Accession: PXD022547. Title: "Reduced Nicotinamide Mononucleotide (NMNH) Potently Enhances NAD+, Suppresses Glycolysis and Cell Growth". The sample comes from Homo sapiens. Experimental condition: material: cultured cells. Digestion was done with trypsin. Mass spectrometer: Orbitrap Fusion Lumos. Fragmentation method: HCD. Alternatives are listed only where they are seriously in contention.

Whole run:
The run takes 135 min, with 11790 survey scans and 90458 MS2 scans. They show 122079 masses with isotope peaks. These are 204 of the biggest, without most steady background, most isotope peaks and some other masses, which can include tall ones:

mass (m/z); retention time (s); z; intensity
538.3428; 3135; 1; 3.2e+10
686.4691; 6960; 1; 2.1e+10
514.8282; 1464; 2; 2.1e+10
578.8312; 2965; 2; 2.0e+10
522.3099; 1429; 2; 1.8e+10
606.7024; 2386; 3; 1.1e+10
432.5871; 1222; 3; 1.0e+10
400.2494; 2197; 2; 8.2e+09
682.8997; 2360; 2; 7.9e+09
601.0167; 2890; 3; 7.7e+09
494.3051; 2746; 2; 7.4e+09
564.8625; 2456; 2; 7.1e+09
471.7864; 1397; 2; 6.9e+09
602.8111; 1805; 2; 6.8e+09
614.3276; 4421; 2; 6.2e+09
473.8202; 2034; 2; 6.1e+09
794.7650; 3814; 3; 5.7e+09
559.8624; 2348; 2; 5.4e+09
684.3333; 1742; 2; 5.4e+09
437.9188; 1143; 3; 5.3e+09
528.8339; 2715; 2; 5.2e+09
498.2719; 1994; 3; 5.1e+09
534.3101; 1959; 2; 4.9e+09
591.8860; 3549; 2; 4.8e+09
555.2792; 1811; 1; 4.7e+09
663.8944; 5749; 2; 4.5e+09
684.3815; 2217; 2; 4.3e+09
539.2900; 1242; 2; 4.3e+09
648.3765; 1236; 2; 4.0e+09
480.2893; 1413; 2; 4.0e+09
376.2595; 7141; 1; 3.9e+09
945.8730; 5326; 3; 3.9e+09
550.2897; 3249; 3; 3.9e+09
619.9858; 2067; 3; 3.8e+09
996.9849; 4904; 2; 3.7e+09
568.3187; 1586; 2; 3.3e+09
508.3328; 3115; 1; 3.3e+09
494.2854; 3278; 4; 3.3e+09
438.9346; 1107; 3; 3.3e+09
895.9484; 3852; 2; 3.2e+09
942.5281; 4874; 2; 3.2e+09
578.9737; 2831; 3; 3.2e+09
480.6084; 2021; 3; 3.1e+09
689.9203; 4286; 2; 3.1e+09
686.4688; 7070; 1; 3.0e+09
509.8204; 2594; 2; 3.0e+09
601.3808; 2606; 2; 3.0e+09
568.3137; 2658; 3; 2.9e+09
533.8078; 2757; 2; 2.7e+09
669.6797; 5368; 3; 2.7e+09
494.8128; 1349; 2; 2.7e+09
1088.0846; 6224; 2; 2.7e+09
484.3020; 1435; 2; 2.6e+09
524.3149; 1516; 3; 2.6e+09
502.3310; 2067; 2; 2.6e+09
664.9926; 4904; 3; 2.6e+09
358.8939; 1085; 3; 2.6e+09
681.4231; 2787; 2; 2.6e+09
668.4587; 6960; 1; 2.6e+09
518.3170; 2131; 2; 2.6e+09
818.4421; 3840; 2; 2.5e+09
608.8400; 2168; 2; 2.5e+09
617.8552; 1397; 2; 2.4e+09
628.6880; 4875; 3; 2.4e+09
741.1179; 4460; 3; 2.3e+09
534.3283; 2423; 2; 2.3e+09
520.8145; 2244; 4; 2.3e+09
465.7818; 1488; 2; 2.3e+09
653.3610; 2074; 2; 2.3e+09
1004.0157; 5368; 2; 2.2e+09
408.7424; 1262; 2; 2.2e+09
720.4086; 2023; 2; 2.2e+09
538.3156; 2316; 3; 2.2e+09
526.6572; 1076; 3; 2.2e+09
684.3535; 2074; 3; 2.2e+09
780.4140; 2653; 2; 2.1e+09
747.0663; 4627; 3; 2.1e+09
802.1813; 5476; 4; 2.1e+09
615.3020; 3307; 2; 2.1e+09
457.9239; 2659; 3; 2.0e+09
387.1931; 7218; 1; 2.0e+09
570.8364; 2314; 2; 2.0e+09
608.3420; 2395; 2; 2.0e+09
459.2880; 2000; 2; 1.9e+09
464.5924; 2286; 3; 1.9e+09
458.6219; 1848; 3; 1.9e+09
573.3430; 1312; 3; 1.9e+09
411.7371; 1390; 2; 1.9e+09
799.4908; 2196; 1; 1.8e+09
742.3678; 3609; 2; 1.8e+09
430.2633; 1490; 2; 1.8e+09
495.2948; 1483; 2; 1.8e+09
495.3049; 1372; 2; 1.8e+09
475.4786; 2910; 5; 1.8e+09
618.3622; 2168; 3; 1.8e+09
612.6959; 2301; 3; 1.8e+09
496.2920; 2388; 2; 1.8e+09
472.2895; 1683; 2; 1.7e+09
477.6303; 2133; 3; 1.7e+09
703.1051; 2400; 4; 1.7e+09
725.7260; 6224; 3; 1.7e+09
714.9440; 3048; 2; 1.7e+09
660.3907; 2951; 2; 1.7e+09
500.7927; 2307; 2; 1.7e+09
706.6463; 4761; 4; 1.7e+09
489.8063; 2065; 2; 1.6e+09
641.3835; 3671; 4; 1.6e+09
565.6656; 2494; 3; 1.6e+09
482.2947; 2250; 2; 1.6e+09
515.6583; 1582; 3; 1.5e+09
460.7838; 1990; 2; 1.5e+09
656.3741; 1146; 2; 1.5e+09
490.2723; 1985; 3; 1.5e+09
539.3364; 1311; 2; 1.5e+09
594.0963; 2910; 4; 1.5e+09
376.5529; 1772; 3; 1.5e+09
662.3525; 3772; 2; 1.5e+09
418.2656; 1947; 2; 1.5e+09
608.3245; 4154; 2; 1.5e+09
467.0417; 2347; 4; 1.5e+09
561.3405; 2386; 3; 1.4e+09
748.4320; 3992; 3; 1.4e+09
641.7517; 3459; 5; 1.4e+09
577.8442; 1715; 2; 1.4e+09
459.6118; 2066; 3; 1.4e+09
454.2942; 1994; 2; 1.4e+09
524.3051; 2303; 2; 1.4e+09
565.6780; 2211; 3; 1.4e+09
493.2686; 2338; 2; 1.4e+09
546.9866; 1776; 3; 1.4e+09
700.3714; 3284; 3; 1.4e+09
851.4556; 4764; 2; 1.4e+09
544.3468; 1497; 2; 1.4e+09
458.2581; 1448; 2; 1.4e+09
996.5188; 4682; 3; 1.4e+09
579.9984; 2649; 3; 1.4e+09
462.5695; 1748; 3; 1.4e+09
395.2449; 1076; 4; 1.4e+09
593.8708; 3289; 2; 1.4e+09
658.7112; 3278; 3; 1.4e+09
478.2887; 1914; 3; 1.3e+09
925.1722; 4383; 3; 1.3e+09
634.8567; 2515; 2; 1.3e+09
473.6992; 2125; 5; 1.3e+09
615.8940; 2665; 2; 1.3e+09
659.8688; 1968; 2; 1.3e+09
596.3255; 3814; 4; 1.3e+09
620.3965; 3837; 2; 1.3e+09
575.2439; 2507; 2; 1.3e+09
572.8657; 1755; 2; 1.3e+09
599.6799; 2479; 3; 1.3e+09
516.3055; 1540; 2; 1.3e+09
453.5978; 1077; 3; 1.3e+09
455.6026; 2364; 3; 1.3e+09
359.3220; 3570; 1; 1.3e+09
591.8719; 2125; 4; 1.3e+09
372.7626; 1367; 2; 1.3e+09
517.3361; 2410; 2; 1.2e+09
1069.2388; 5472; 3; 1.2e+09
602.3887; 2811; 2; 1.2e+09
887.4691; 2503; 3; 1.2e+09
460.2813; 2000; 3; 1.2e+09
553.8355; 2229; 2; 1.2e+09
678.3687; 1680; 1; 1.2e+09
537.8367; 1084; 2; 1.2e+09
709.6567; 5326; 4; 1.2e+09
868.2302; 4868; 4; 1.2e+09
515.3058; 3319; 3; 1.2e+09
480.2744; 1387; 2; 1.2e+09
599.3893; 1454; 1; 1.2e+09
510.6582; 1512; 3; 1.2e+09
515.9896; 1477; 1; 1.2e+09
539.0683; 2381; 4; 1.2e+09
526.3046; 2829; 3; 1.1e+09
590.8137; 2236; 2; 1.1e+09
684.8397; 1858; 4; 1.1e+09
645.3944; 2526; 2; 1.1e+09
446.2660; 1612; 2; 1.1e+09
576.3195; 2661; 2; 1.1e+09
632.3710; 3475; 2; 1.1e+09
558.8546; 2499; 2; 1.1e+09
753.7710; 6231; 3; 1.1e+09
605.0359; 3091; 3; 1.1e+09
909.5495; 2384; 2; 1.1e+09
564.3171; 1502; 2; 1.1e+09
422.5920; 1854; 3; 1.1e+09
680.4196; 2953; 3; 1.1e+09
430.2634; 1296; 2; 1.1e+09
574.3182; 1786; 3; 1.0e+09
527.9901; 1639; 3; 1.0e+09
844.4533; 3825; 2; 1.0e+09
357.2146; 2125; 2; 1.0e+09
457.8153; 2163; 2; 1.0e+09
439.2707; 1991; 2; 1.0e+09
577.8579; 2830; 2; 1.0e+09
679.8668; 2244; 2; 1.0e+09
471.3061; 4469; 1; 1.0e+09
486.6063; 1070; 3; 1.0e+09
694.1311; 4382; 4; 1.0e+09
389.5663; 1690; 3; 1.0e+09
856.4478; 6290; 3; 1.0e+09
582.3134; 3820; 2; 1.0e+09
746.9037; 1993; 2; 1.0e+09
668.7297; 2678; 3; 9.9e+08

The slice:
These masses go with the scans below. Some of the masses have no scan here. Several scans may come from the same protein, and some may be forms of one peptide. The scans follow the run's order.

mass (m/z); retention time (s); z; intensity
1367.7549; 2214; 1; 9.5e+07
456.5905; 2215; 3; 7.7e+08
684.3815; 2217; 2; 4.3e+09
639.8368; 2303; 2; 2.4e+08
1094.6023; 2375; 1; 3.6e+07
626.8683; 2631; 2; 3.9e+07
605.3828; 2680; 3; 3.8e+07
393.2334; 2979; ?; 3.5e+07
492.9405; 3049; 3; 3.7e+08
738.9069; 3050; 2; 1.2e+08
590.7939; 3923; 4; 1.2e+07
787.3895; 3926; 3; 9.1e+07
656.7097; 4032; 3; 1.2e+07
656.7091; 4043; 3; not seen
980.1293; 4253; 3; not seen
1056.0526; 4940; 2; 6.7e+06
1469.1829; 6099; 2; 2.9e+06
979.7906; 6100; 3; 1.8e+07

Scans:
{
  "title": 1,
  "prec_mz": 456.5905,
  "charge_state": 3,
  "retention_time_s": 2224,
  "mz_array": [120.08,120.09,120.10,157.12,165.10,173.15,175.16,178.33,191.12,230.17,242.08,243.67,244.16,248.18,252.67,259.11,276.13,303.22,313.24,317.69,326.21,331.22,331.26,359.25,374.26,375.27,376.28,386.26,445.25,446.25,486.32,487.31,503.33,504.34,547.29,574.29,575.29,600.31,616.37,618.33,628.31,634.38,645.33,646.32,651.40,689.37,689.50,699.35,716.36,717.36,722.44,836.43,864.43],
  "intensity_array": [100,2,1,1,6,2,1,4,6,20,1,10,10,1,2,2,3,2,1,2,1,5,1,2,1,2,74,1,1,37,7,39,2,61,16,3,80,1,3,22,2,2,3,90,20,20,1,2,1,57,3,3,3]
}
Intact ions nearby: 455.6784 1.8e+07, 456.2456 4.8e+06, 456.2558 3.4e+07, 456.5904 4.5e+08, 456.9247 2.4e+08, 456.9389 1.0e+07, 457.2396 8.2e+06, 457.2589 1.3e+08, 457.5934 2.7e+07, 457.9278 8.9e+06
Peptide: [+229.1629]-TDEAAFQK[+229.1629], 99%
From: Protein S100-A4 (S100A4, P26447)
Marked peaks: 120.08 (immonium F), 230.17 (intact tag), 244.16 (y2-NH3^2), 252.67 (y2^2), 276.13 (internal FQ), 303.22 (a1), 317.69 (y3-NH3^2), 326.21 (y3^2), 331.22 (b1), 359.25 (y1-NH3), 376.28 (y1), 446.25 (b2), 486.32 (y2-H2O), 487.31 (y2-NH3), 504.34 (y2), 547.29 (a3), 575.29 (b3), 618.33 (a4), 628.31 (b4-H2O), 634.38 (y3-NH3), 646.32 (b4), 651.40 (y3), 689.37 (a5), 699.35 (b5-H2O), 717.36 (b5), 722.44 (y4), 836.43 (a6), 864.43 (b6)

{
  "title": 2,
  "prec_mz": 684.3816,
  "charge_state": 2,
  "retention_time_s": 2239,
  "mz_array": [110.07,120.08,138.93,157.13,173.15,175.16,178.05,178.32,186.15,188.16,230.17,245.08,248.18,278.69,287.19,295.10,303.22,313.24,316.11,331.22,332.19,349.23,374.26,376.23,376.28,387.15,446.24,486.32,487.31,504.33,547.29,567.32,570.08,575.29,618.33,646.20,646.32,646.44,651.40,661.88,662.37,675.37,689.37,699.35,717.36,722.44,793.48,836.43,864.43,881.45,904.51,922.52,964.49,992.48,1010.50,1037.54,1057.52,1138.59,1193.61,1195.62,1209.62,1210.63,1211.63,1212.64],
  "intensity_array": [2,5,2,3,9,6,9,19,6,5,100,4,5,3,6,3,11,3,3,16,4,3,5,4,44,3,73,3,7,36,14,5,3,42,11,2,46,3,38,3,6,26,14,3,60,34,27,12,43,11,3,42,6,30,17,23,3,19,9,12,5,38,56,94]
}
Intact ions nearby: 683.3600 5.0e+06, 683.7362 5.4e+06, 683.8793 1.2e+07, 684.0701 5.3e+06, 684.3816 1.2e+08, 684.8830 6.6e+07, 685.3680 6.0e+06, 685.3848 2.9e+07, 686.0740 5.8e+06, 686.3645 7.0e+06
Same neutral mass as scan 1, in a different charge state and at about the same time. The peaks in common include that scan's b3, b4, b5, b6, y1, y2, y3 and y4.
Peptide: [+229.1629]-TDEAAFQK[+229.1629], 99%
From: Protein S100-A4 (S100A4, P26447)
Marked peaks: 120.08 (immonium F), 230.17 (intact tag), 245.08 (internal DE), 303.22 (a1), 316.11 (internal DEA), 331.22 (b1), 376.28 (y1), 387.15 (internal DEAA), 446.24 (b2), 486.32 (y2-H2O), 487.31 (y2-NH3), 504.33 (y2), 547.29 (a3), 575.29 (b3), 618.33 (a4), 646.32 (b4), 651.40 (y3), 675.37 (precursor-H2O^2), 689.37 (a5), 699.35 (b5-H2O), 717.36 (b5), 722.44 (y4), 793.48 (y5), 836.43 (a6), 864.43 (b6), 904.51 (y6-H2O), 922.52 (y6), 964.49 (a7), 992.48 (b7), 1037.54 (y7)

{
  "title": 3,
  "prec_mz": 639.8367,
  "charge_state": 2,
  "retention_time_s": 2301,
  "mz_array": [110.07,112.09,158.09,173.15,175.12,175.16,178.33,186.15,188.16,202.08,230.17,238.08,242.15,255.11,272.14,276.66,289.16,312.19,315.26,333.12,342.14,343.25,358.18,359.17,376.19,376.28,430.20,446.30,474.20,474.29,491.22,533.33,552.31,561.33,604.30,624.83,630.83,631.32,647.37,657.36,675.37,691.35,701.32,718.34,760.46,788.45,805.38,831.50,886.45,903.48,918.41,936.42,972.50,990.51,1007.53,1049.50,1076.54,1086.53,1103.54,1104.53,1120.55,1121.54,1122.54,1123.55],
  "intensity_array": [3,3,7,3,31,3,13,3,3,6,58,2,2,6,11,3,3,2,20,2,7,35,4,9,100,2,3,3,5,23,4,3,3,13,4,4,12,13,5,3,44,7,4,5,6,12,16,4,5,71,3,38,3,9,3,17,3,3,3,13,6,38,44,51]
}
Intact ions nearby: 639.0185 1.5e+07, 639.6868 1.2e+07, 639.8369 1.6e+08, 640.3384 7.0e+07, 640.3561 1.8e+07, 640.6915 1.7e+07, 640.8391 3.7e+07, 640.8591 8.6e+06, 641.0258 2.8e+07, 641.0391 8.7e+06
Peptide: [+229.1629]-LMSNLDSNR, 99%
From: Protein S100-A4 (S100A4, P26447)
Marked peaks: 112.09 (immonium R-NH3), 158.09 (y1-NH3), 175.12 (y1), 202.08 (internal SN), 230.17 (intact tag), 272.14 (y2-NH3), 289.16 (y2), 315.26 (a1), 333.12 (internal MSN), 343.25 (b1), 358.18 (y3-H2O), 359.17 (y3-NH3), 376.19 (y3), 430.20 (internal SNLD), 446.30 (a2), 474.20 (y4-NH3), 474.29 (b2), 491.22 (y4), 533.33 (a3), 561.33 (b3), 604.30 (y5), 630.83 (precursor-H2O^2), 631.32 (precursor-NH3^2), 647.37 (a4), 657.36 (b4-H2O), 675.37 (b4), 701.32 (y6-NH3), 718.34 (y6), 760.46 (a5), 788.45 (b5), 805.38 (y7), 886.45 (b6-NH3), 903.48 (b6), 918.41 (y8-H2O), 936.42 (y8), 972.50 (b7-H2O), 990.51 (b7)

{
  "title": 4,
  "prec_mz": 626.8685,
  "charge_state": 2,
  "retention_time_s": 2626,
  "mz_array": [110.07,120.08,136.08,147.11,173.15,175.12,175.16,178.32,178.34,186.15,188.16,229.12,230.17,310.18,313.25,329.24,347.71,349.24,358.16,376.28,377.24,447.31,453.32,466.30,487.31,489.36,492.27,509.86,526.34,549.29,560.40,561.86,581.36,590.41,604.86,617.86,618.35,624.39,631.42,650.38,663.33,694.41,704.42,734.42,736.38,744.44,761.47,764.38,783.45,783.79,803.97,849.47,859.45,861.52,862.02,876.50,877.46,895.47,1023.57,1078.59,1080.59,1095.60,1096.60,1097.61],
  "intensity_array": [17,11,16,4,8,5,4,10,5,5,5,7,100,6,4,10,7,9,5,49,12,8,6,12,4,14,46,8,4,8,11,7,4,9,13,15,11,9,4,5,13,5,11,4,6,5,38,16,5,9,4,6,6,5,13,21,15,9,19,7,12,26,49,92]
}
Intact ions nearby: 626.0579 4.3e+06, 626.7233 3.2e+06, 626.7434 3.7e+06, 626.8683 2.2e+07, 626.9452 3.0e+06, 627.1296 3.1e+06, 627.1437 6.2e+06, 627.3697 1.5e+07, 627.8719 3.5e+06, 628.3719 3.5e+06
Peptide: [+229.1629]-FDGNTLK[+229.1629], 99%
From: NudC domain-containing protein 1 (NUDCD1, Q96RS6)
Marked peaks: 120.08 (immonium F), 230.17 (intact tag), 349.24 (a1), 376.28 (y1), 377.24 (b1), 489.36 (y2), 492.27 (b2), 549.29 (b3), 590.41 (y3), 617.86 (precursor-H2O^2), 618.35 (precursor-NH3^2), 663.33 (b4), 736.38 (a5), 761.47 (y5), 764.38 (b5), 849.47 (a6), 859.45 (b6-H2O), 876.50 (y6), 877.46 (b6)

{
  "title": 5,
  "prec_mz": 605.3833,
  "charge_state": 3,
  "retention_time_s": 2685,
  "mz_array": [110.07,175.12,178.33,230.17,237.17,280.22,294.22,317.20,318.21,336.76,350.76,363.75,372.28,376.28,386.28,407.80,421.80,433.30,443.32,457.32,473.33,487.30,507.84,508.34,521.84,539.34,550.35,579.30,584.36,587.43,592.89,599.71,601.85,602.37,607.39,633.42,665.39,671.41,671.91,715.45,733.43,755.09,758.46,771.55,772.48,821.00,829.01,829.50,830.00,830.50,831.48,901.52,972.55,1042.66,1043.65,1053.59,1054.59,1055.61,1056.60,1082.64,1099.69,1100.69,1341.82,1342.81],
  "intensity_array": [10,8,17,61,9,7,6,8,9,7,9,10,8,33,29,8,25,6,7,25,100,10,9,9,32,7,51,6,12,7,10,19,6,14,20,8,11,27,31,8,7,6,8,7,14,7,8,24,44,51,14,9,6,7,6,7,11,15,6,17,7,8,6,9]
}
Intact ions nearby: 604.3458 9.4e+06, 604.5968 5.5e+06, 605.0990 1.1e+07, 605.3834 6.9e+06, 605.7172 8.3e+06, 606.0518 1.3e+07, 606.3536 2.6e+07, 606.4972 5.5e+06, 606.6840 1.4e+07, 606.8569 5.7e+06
Peptide: [+229.1629]-K[+229.1629]LAAAEGLEPK[+229.1629], 99%
From: Protein phosphatase inhibitor 2 (PPP1R2, P41236) (or a close relative)
Marked peaks: 230.17 (intact tag), 237.17 (y2^2), 294.22 (b1^2), 350.76 (b2^2), 376.28 (y1), 386.28 (b3^2), 421.80 (b4^2), 457.32 (b5^2), 473.33 (y2), 521.84 (b6^2), 550.35 (b7^2), 584.36 (y3-H2O), 587.43 (b1), 599.71 (precursor-NH3^3), 602.37 (y3), 671.41 (b9^2), 671.91 (b9^2 13C), 715.45 (y4), 771.55 (b3), 772.48 (y5), 901.52 (y6), 972.55 (y7), 1042.66 (b6), 1099.69 (b7), 1100.69 (b7 13C), 1341.82 (b9), 1342.81 (b9 13C)

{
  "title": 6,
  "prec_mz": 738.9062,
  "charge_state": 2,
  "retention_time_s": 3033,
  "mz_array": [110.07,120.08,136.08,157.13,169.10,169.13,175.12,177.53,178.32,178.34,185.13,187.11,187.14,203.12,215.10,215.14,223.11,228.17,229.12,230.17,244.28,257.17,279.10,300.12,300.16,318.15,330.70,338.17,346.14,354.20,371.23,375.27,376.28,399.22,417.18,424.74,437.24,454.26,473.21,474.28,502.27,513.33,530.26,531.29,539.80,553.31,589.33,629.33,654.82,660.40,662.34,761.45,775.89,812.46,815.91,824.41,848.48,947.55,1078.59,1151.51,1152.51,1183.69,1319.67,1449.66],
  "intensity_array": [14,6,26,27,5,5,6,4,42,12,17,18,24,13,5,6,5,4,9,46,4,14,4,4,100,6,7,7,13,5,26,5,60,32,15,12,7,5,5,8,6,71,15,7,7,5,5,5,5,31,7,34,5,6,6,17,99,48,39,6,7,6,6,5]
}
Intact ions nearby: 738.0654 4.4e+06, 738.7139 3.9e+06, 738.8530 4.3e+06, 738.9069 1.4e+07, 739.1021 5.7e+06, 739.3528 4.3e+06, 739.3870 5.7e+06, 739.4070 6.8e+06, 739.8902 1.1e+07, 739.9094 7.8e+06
Peptide: ALDVMVSTFHK[+229.1629], 99%
From: Protein S100-A4 (S100A4, P26447)
Marked peaks: 110.07 (immonium H), 120.08 (immonium F), 157.13 (a2), 169.10 (internal VS-H2O), 185.13 (b2), 187.11 (internal VS), 215.10 (internal DV), 229.12 (internal LD), 230.17 (intact tag), 300.16 (b3), 318.15 (internal MVS), 346.14 (internal DVM), 371.23 (a4), 376.28 (y1), 399.22 (b4), 424.74 (y5^2), 473.21 (internal STFH), 474.28 (y6^2), 502.27 (a5), 513.33 (y2), 530.26 (b5), 531.29 (y7-NH3^2), 539.80 (y7^2), 629.33 (b6), 660.40 (y3), 761.45 (y4), 848.48 (y5), 947.55 (y6), 1078.59 (y7)

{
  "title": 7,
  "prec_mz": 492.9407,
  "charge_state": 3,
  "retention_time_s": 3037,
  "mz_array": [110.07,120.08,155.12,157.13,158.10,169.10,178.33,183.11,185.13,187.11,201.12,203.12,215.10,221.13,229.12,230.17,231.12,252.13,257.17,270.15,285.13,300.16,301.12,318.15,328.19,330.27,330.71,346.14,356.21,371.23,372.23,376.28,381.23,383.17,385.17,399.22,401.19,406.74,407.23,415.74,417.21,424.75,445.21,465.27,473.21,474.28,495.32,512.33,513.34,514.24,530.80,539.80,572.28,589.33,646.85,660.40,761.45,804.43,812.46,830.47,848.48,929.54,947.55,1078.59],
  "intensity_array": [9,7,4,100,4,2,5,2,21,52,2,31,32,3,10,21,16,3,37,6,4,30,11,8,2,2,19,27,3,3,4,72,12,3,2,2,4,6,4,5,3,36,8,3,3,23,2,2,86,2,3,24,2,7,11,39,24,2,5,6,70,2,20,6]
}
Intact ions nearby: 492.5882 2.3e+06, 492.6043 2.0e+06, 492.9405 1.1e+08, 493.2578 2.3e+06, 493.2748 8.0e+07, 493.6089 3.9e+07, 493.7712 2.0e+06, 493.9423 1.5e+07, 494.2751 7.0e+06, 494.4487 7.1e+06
Same neutral mass as scan 6, in a different charge state and at about the same time. Shared peaks include that scan's y3, y4, y5, y5^2, y6, y6^2, y7 and y7^2.
Peptide: ALDVMVSTFHK[+229.1629], 99%
From: Protein S100-A4 (S100A4, P26447)
Marked peaks: 110.07 (immonium H), 120.08 (immonium F), 157.13 (a2), 169.10 (internal VS-H2O), 185.13 (b2), 187.11 (internal VS), 201.12 (internal LD-CO), 203.12 (internal VM-CO), 215.10 (internal DV), 229.12 (internal LD), 230.17 (intact tag), 231.12 (internal VM), 257.17 (y2^2), 285.13 (internal FH), 300.16 (b3), 318.15 (internal MVS), 328.19 (internal LDV), 330.71 (y3^2), 346.14 (internal DVM), 372.23 (y4-H2O^2), 376.28 (y1), 381.23 (y4^2), 415.74 (y5-H2O^2), 417.21 (internal VMVS), 424.75 (y5^2), 445.21 (internal DVMV), 465.27 (y6-H2O^2), 473.21 (internal STFH), 474.28 (y6^2), 495.32 (y2-H2O), 513.34 (y2), 530.80 (y7-H2O^2), 539.80 (y7^2), 589.33 (y8^2), 646.85 (y9^2), 660.40 (y3), 761.45 (y4), 830.47 (y5-H2O), 848.48 (y5), 929.54 (y6-H2O), 947.55 (y6), 1078.59 (y7)

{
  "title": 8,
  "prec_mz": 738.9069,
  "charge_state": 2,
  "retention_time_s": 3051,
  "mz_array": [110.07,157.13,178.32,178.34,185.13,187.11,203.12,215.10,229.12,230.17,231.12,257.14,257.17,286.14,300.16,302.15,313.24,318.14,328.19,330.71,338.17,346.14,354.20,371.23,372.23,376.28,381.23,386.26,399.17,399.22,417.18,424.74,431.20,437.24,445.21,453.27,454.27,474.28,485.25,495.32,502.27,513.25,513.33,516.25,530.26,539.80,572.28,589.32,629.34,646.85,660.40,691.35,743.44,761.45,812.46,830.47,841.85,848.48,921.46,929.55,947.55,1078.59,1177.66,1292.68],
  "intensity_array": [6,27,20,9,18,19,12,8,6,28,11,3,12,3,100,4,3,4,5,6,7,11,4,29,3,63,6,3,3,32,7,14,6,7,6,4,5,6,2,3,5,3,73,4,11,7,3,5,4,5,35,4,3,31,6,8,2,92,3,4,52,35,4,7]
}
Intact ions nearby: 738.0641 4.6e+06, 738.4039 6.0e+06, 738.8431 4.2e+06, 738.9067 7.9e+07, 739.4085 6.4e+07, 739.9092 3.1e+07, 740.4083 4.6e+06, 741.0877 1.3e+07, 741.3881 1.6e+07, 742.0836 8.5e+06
Same neutral mass as scan 7, at another charge and at about the same time. The peaks in common include scan 7's y4, y5, y5^2, y6, y6^2, y7, y7^2 and y9^2.
Peptide: ALDVMVSTFHK[+229.1629], 99%
From: Protein S100-A4 (S100A4, P26447)
Marked peaks: 110.07 (immonium H), 157.13 (a2), 185.13 (b2), 187.11 (internal VS), 203.12 (internal VM-CO), 215.10 (internal DV), 229.12 (internal LD), 230.17 (intact tag), 231.12 (internal VM), 300.16 (b3), 328.19 (internal LDV), 346.14 (internal DVM), 371.23 (a4), 376.28 (y1), 399.22 (b4), 424.74 (y5^2), 474.28 (y6^2), 495.32 (y2-H2O), 502.27 (a5), 513.33 (y2), 530.26 (b5), 539.80 (y7^2), 629.34 (b6), 646.85 (y9^2), 660.40 (y3), 743.44 (y4-H2O), 761.45 (y4), 830.47 (y5-H2O), 848.48 (y5), 947.55 (y6), 1078.59 (y7), 1177.66 (y8), 1292.68 (y9)

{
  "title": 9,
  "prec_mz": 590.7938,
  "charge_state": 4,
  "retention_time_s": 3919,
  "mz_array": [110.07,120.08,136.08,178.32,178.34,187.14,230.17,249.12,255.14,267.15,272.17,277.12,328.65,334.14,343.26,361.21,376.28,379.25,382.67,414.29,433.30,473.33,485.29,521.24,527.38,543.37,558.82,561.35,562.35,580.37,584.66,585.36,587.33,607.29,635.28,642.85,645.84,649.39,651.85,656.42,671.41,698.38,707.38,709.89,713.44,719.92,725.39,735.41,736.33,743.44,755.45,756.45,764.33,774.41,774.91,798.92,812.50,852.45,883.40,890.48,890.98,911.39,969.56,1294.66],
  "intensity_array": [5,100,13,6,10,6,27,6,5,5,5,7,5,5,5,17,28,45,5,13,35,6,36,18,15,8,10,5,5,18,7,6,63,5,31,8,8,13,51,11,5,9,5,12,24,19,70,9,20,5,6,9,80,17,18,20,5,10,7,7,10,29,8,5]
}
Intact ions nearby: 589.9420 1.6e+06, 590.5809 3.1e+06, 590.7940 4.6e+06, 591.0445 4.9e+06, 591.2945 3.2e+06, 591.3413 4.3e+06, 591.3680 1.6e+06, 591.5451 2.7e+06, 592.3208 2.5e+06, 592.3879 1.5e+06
Peptide: [+229.1629]-MC[+57.0215]NEFFEGFPDK[+229.1629]QPR, 99%
From: Protein S100-A4 (S100A4, P26447)
Marked peaks: 120.08 (immonium F), 230.17 (intact tag), 249.12 (internal EF-CO), 255.14 (y2-NH3), 272.17 (y2), 277.12 (internal EF), 334.14 (internal FEG), 361.21 (b1), 379.25 (y4^2), 485.29 (y6^2), 521.24 (b2), 558.82 (y7^2), 587.33 (y8^2), 607.29 (a3), 635.28 (b3), 642.85 (y9-H2O^2), 651.85 (y9^2), 725.39 (y10^2), 736.33 (a4), 764.33 (b4), 798.92 (y11^2), 883.40 (a5), 911.39 (b5), 969.56 (y6)

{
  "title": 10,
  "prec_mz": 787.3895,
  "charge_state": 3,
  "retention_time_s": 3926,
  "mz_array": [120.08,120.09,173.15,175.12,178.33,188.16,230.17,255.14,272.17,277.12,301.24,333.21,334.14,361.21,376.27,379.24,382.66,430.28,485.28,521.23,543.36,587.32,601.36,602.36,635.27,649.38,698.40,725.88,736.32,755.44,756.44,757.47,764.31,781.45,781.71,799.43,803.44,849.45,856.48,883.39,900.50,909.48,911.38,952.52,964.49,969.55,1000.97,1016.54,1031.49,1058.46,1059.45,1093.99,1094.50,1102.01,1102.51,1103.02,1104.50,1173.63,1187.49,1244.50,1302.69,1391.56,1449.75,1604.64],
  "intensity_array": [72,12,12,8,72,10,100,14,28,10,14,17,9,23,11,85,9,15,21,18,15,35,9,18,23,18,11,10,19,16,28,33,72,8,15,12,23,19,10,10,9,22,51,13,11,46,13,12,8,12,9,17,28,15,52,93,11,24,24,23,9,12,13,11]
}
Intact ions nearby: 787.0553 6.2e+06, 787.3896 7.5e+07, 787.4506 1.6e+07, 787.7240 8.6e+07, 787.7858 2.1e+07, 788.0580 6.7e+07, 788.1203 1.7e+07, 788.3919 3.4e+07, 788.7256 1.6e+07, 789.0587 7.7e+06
Same neutral mass as scan 9, at another charge and at about the same time. Shared peaks include that scan's b3, b4, b5, y2, y4^2, y6, y6^2 and y8^2.
Peptide: [+229.1629]-MC[+57.0215]NEFFEGFPDK[+229.1629]QPR, 99%
From: Protein S100-A4 (S100A4, P26447)
Marked peaks: 120.08 (immonium F), 175.12 (y1), 230.17 (intact tag), 255.14 (y2-NH3), 272.17 (y2), 333.21 (a1), 334.14 (internal FEG), 361.21 (b1), 379.24 (y4^2), 485.28 (y6^2), 521.23 (b2), 587.32 (y8^2), 635.27 (b3), 736.32 (a4), 757.47 (y4), 764.31 (b4), 781.71 (precursor-NH3^3), 883.39 (a5), 911.38 (b5), 952.52 (y6-NH3), 969.55 (y6), 1058.46 (b6), 1173.63 (y8), 1187.49 (b7), 1244.50 (b8), 1302.69 (y9), 1391.56 (b9), 1449.75 (y10)

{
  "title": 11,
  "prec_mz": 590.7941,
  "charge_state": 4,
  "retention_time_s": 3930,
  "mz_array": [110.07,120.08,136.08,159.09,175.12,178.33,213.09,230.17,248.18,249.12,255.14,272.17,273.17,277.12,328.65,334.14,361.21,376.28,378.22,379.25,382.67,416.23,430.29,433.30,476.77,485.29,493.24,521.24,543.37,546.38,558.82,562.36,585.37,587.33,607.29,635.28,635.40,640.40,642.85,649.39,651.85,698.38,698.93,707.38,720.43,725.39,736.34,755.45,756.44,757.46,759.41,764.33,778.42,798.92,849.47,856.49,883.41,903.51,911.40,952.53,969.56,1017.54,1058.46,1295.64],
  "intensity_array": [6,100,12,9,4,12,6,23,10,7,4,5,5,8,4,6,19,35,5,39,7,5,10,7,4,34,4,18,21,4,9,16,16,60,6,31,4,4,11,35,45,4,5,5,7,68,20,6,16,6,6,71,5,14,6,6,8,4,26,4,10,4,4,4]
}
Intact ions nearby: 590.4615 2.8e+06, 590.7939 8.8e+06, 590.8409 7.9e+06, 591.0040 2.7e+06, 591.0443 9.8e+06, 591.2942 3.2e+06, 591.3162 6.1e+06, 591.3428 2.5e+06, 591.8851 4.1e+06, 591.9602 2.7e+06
Same neutral mass as scan 10, at another charge and at about the same time. The peaks in common include that scan's b5, b6, y1, y2, y4^2, y6, y6^2 and y8^2.
Peptide: [+229.1629]-MC[+57.0215]NEFFEGFPDK[+229.1629]QPR, 99%
From: Protein S100-A4 (S100A4, P26447)
Marked peaks: 120.08 (immonium F), 175.12 (y1), 213.09 (internal PD), 230.17 (intact tag), 249.12 (internal EF-CO), 255.14 (y2-NH3), 272.17 (y2), 277.12 (internal EF), 334.14 (internal FEG), 361.21 (b1), 379.25 (y4^2), 476.77 (y6-NH3^2), 485.29 (y6^2), 493.24 (a2), 521.24 (b2), 558.82 (y7^2), 587.33 (y8^2), 607.29 (a3), 635.28 (b3), 642.85 (y9-H2O^2), 651.85 (y9^2), 725.39 (y10^2), 736.34 (a4), 764.33 (b4), 798.92 (y11^2), 883.41 (a5), 911.40 (b5), 969.56 (y6), 1058.46 (b6)

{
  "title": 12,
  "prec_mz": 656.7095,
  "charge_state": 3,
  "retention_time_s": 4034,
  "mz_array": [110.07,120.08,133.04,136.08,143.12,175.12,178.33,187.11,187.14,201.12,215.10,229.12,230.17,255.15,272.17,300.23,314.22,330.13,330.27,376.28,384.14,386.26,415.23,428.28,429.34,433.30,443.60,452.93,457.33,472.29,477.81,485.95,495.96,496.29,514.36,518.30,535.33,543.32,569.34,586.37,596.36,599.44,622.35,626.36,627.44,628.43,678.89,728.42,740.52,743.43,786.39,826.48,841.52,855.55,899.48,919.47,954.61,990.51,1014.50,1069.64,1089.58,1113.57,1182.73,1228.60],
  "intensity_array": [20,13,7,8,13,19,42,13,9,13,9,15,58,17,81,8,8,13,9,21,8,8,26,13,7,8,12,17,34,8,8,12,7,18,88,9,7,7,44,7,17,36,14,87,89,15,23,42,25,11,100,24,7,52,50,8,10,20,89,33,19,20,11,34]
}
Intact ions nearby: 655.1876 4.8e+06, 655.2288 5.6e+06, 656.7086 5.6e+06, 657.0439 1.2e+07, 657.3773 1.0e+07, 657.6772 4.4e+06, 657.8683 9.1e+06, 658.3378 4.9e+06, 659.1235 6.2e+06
Peptide: K[+229.1629]VGILDVDLC[+57.0215]GPSIPR, 98%
From: Cytosolic Fe-S cluster assembly factor NUBP2 (NUBP2, Q9Y5Y2)
Marked peaks: 133.04 (immonium C(cam)), 175.12 (y1), 187.11 (internal DV-CO), 201.12 (internal SI), 215.10 (internal DV), 229.12 (internal LD), 230.17 (intact tag), 255.15 (y2-NH3), 272.17 (y2), 314.22 (b4^2), 330.13 (internal DVD), 330.27 (a1), 428.28 (b6^2), 429.34 (a2), 457.33 (b2), 472.29 (y4), 477.81 (b7^2), 514.36 (b3), 535.33 (b8^2), 569.34 (y5), 599.44 (a4), 626.36 (y6), 627.44 (b4), 740.52 (b5), 786.39 (y7), 855.55 (b6), 899.48 (y8), 954.61 (b7), 1014.50 (y9), 1069.64 (b8), 1113.57 (y10), 1182.73 (b9), 1228.60 (y11)

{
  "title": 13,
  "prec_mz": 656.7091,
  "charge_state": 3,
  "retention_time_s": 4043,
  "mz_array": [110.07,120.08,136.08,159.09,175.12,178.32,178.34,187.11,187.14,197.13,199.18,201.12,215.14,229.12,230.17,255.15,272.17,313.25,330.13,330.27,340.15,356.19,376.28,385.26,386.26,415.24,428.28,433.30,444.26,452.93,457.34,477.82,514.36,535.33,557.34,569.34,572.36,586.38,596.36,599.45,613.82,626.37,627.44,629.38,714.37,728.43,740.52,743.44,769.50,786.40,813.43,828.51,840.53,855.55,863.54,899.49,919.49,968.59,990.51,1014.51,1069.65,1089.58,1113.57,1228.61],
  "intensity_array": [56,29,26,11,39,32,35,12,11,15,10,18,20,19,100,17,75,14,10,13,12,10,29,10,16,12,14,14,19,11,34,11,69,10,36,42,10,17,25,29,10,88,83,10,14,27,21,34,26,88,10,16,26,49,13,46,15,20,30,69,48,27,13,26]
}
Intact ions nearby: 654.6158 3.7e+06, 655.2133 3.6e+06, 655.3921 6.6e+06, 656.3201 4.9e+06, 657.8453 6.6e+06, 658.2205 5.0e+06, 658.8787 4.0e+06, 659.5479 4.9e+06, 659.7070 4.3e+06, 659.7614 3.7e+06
The same precursor as scan 12 and at about the same time. Recurring here: scan 12's y2, y5, y6, y7, y8, y9, y10 and y11.
Peptide: K[+229.1629]VGILDVDLC[+57.0215]GPSIPR, 95%
From: Cytosolic Fe-S cluster assembly factor NUBP2 (NUBP2, Q9Y5Y2)
Marked peaks: 175.12 (y1), 201.12 (internal SI), 229.12 (internal LD), 230.17 (intact tag), 255.15 (y2-NH3), 272.17 (y2), 330.13 (internal DVD), 330.27 (a1), 385.26 (y3), 428.28 (b6^2), 457.34 (b2), 477.82 (b7^2), 514.36 (b3), 535.33 (b8^2), 569.34 (y5), 599.45 (a4), 626.37 (y6), 627.44 (b4), 740.52 (b5), 786.40 (y7), 855.55 (b6), 899.49 (y8), 1014.51 (y9), 1069.65 (b8), 1113.57 (y10), 1228.61 (y11)

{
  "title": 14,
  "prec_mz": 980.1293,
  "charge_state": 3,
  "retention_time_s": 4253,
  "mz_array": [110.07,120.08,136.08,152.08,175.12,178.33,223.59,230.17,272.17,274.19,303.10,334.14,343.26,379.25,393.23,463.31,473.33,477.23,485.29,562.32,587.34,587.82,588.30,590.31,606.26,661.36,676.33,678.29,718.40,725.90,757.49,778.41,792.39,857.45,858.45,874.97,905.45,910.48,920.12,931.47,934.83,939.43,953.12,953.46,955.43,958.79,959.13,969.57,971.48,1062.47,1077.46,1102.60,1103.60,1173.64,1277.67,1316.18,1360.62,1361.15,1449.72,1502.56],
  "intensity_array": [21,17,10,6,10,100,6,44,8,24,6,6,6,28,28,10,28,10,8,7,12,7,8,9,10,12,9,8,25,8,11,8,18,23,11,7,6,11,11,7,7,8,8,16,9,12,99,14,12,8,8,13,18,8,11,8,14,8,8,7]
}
Relative to scan 11, the neutral mass is about 578.22 Da heavier. Shared peaks include scan 11's y1, y2, y4^2, y6, y6^2 and y8^2. Shifted by that mass: scan 11's b1 to 939.43 (b6 here).
Peptide: [+229.1629]-SC[+57.0215]IAMM[+15.9949]C[+57.0215]NEFFEGFPDK[+229.1629]QPR, 98%
From: Protein S100-A4 (S100A4, P26447)
Marked peaks: 120.08 (immonium F), 175.12 (y1), 230.17 (intact tag), 272.17 (y2), 334.14 (internal FEG), 379.25 (y4^2), 477.23 (b2), 485.29 (y6^2), 562.32 (a3), 587.34 (y8^2), 590.31 (b3), 661.36 (b4), 757.49 (y4), 792.39 (b5), 939.43 (b6), 958.79 (precursor-CH4SO^3), 969.57 (y6), 1173.64 (y8)

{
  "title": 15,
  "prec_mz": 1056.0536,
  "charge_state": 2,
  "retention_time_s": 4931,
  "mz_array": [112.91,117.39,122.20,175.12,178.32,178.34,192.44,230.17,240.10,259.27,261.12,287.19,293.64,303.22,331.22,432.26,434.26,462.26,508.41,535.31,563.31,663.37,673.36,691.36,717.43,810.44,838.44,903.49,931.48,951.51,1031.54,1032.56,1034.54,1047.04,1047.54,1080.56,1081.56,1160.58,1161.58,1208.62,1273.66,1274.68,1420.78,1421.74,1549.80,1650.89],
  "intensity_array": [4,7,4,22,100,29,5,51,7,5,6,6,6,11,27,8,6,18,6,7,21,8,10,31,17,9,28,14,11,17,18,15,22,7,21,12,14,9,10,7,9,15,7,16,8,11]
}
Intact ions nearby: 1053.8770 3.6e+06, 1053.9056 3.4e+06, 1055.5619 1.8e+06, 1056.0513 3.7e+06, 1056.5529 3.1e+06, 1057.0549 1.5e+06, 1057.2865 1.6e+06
Peptide: [+229.1629]-TMTQFLEQGEATLSVAR, 99%
From: Oxaloacetate tautomerase FAHD2B, mitochondrial (FAHD2B, Q6P2I3) (or a close relative)
Marked peaks: 175.12 (y1), 230.17 (intact tag), 303.22 (a1), 331.22 (b1), 432.26 (y4), 434.26 (a2), 462.26 (b2), 535.31 (a3), 563.31 (b3), 663.37 (a4), 673.36 (b4-H2O), 691.36 (b4), 717.43 (y7), 810.44 (a5), 838.44 (b5), 903.49 (y9), 951.51 (b6), 1031.54 (y10), 1047.04 (precursor-H2O^2), 1047.54 (precursor-NH3^2), 1080.56 (b7), 1081.56 (b7 13C), 1160.58 (y11), 1161.58 (y11 13C), 1208.62 (b8), 1273.66 (y12)

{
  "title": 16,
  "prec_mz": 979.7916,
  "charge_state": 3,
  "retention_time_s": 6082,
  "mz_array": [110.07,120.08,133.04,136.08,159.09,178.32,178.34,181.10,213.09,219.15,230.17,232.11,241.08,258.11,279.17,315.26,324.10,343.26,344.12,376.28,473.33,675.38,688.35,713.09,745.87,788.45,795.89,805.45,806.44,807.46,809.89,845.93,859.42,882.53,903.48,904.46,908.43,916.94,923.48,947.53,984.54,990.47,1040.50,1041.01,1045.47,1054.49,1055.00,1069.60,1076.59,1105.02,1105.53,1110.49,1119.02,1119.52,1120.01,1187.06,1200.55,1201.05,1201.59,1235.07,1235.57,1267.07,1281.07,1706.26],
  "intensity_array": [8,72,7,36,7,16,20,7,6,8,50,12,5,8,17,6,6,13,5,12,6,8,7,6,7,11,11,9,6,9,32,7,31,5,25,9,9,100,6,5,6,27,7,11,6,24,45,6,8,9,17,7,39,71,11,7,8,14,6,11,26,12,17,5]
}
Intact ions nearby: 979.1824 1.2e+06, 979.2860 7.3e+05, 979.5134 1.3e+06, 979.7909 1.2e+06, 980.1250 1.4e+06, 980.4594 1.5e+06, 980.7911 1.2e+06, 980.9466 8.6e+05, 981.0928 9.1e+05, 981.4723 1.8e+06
Compared with scan 3, this peptide measures about 1658.69 Da heavier. Recurring here: scan 3's b1, b5 and b6.
Peptide: [+229.1629]-LMSNLDSNRDNEVDFQEYC[+57.0215]VFL, 99%
From: Protein S100-A4 (S100A4, P26447)
Marked peaks: 120.08 (immonium F), 133.04 (immonium C(cam)), 136.08 (immonium Y), 230.17 (intact tag), 258.11 (internal QE), 279.17 (y2), 315.26 (a1), 324.10 (internal YC[+57.0215]), 343.26 (b1), 688.35 (b10^2), 788.45 (b5), 809.89 (b12^2), 859.42 (b13^2), 903.48 (b6), 908.43 (b14-NH3^2), 916.94 (b14^2), 990.47 (b15^2), 1054.49 (b16^2), 1055.00 (b16^2 13C), 1119.02 (b17^2), 1119.52 (b17^2 13C), 1200.55 (b18^2), 1201.05 (b18^2 13C)

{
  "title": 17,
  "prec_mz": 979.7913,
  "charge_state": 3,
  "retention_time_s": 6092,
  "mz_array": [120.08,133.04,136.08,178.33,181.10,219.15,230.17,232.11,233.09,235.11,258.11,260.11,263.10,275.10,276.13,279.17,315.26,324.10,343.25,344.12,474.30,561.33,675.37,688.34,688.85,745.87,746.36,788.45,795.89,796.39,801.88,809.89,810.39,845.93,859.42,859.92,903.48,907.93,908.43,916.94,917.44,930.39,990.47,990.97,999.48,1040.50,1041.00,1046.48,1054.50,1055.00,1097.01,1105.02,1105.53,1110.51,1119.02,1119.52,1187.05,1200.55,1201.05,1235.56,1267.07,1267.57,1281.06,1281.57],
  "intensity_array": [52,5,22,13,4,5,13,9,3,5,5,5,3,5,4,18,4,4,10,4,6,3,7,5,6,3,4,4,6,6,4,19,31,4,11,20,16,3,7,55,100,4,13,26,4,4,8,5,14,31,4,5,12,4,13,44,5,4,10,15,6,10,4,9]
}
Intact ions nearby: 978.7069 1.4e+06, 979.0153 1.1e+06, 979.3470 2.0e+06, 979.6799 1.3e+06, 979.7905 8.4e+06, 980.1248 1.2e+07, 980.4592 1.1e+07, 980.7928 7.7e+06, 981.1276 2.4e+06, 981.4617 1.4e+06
Same precursor as scan 16 and at about the same time. Recurring here: that scan's b12^2, b13^2, b14^2, b15^2, b16^2, b17^2, b18^2 and y2.
Peptide: [+229.1629]-LMSNLDSNRDNEVDFQEYC[+57.0215]VFL, 99%
From: Protein S100-A4 (S100A4, P26447)
Marked peaks: 120.08 (immonium F), 133.04 (immonium C(cam)), 136.08 (immonium Y), 230.17 (intact tag), 279.17 (y2), 315.26 (a1), 343.25 (b1), 474.30 (b2), 561.33 (b3), 675.37 (b4), 688.34 (b10^2), 688.85 (b10^2 13C), 788.45 (b5), 809.89 (b12^2), 810.39 (b12^2 13C), 859.42 (b13^2), 859.92 (b13^2 13C), 903.48 (b6), 907.93 (b14-H2O^2), 908.43 (b14-NH3^2), 916.94 (b14^2), 917.44 (b14^2 13C), 990.47 (b15^2), 990.97 (b15^2 13C), 1054.50 (b16^2), 1055.00 (b16^2 13C), 1110.51 (b17-NH3^2), 1119.02 (b17^2), 1200.55 (b18^2), 1201.05 (b18^2 13C)

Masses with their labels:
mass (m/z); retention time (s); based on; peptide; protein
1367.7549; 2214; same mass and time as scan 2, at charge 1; [+229.1629]-TDEAAFQK[+229.1629]; S100A4
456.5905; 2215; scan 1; [+229.1629]-TDEAAFQK[+229.1629]; S100A4
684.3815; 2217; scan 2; [+229.1629]-TDEAAFQK[+229.1629]; S100A4
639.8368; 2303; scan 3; [+229.1629]-LMSNLDSNR; S100A4
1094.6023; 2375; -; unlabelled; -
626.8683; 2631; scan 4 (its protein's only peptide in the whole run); [+229.1629]-FDGNTLK[+229.1629]; NUDCD1 (rests on one peptide)
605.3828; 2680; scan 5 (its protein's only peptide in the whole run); [+229.1629]-K[+229.1629]LAAAEGLEPK[+229.1629]; PPP1R2 (or a close relative) (rests on one peptide)
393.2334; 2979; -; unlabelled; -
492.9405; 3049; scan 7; ALDVMVSTFHK[+229.1629]; S100A4
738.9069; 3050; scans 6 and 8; ALDVMVSTFHK[+229.1629]; S100A4
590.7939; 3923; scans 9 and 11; [+229.1629]-MC[+57.0215]NEFFEGFPDK[+229.1629]QPR; S100A4
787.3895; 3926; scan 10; [+229.1629]-MC[+57.0215]NEFFEGFPDK[+229.1629]QPR; S100A4
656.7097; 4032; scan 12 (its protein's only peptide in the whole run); K[+229.1629]VGILDVDLC[+57.0215]GPSIPR; NUBP2 (rests on one peptide)
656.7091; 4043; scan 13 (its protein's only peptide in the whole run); K[+229.1629]VGILDVDLC[+57.0215]GPSIPR; NUBP2 (rests on one peptide)
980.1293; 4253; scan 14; [+229.1629]-SC[+57.0215]IAMM[+15.9949]C[+57.0215]NEFFEGFPDK[+229.1629]QPR; S100A4
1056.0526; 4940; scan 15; [+229.1629]-TMTQFLEQGEATLSVAR; FAHD2B (or a close relative)
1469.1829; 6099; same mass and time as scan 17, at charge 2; [+229.1629]-LMSNLDSNRDNEVDFQEYC[+57.0215]VFL; S100A4
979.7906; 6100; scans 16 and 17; [+229.1629]-LMSNLDSNRDNEVDFQEYC[+57.0215]VFL; S100A4

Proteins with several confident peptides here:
- Scans 1, 2, 3, 6, 7, 8, 9, 10, 11, 14, 16 and 17: 6 peptides of Protein S100-A4 (S100A4, P26447). These scans cover residues 8-18 and 50-99 of its 101 residues.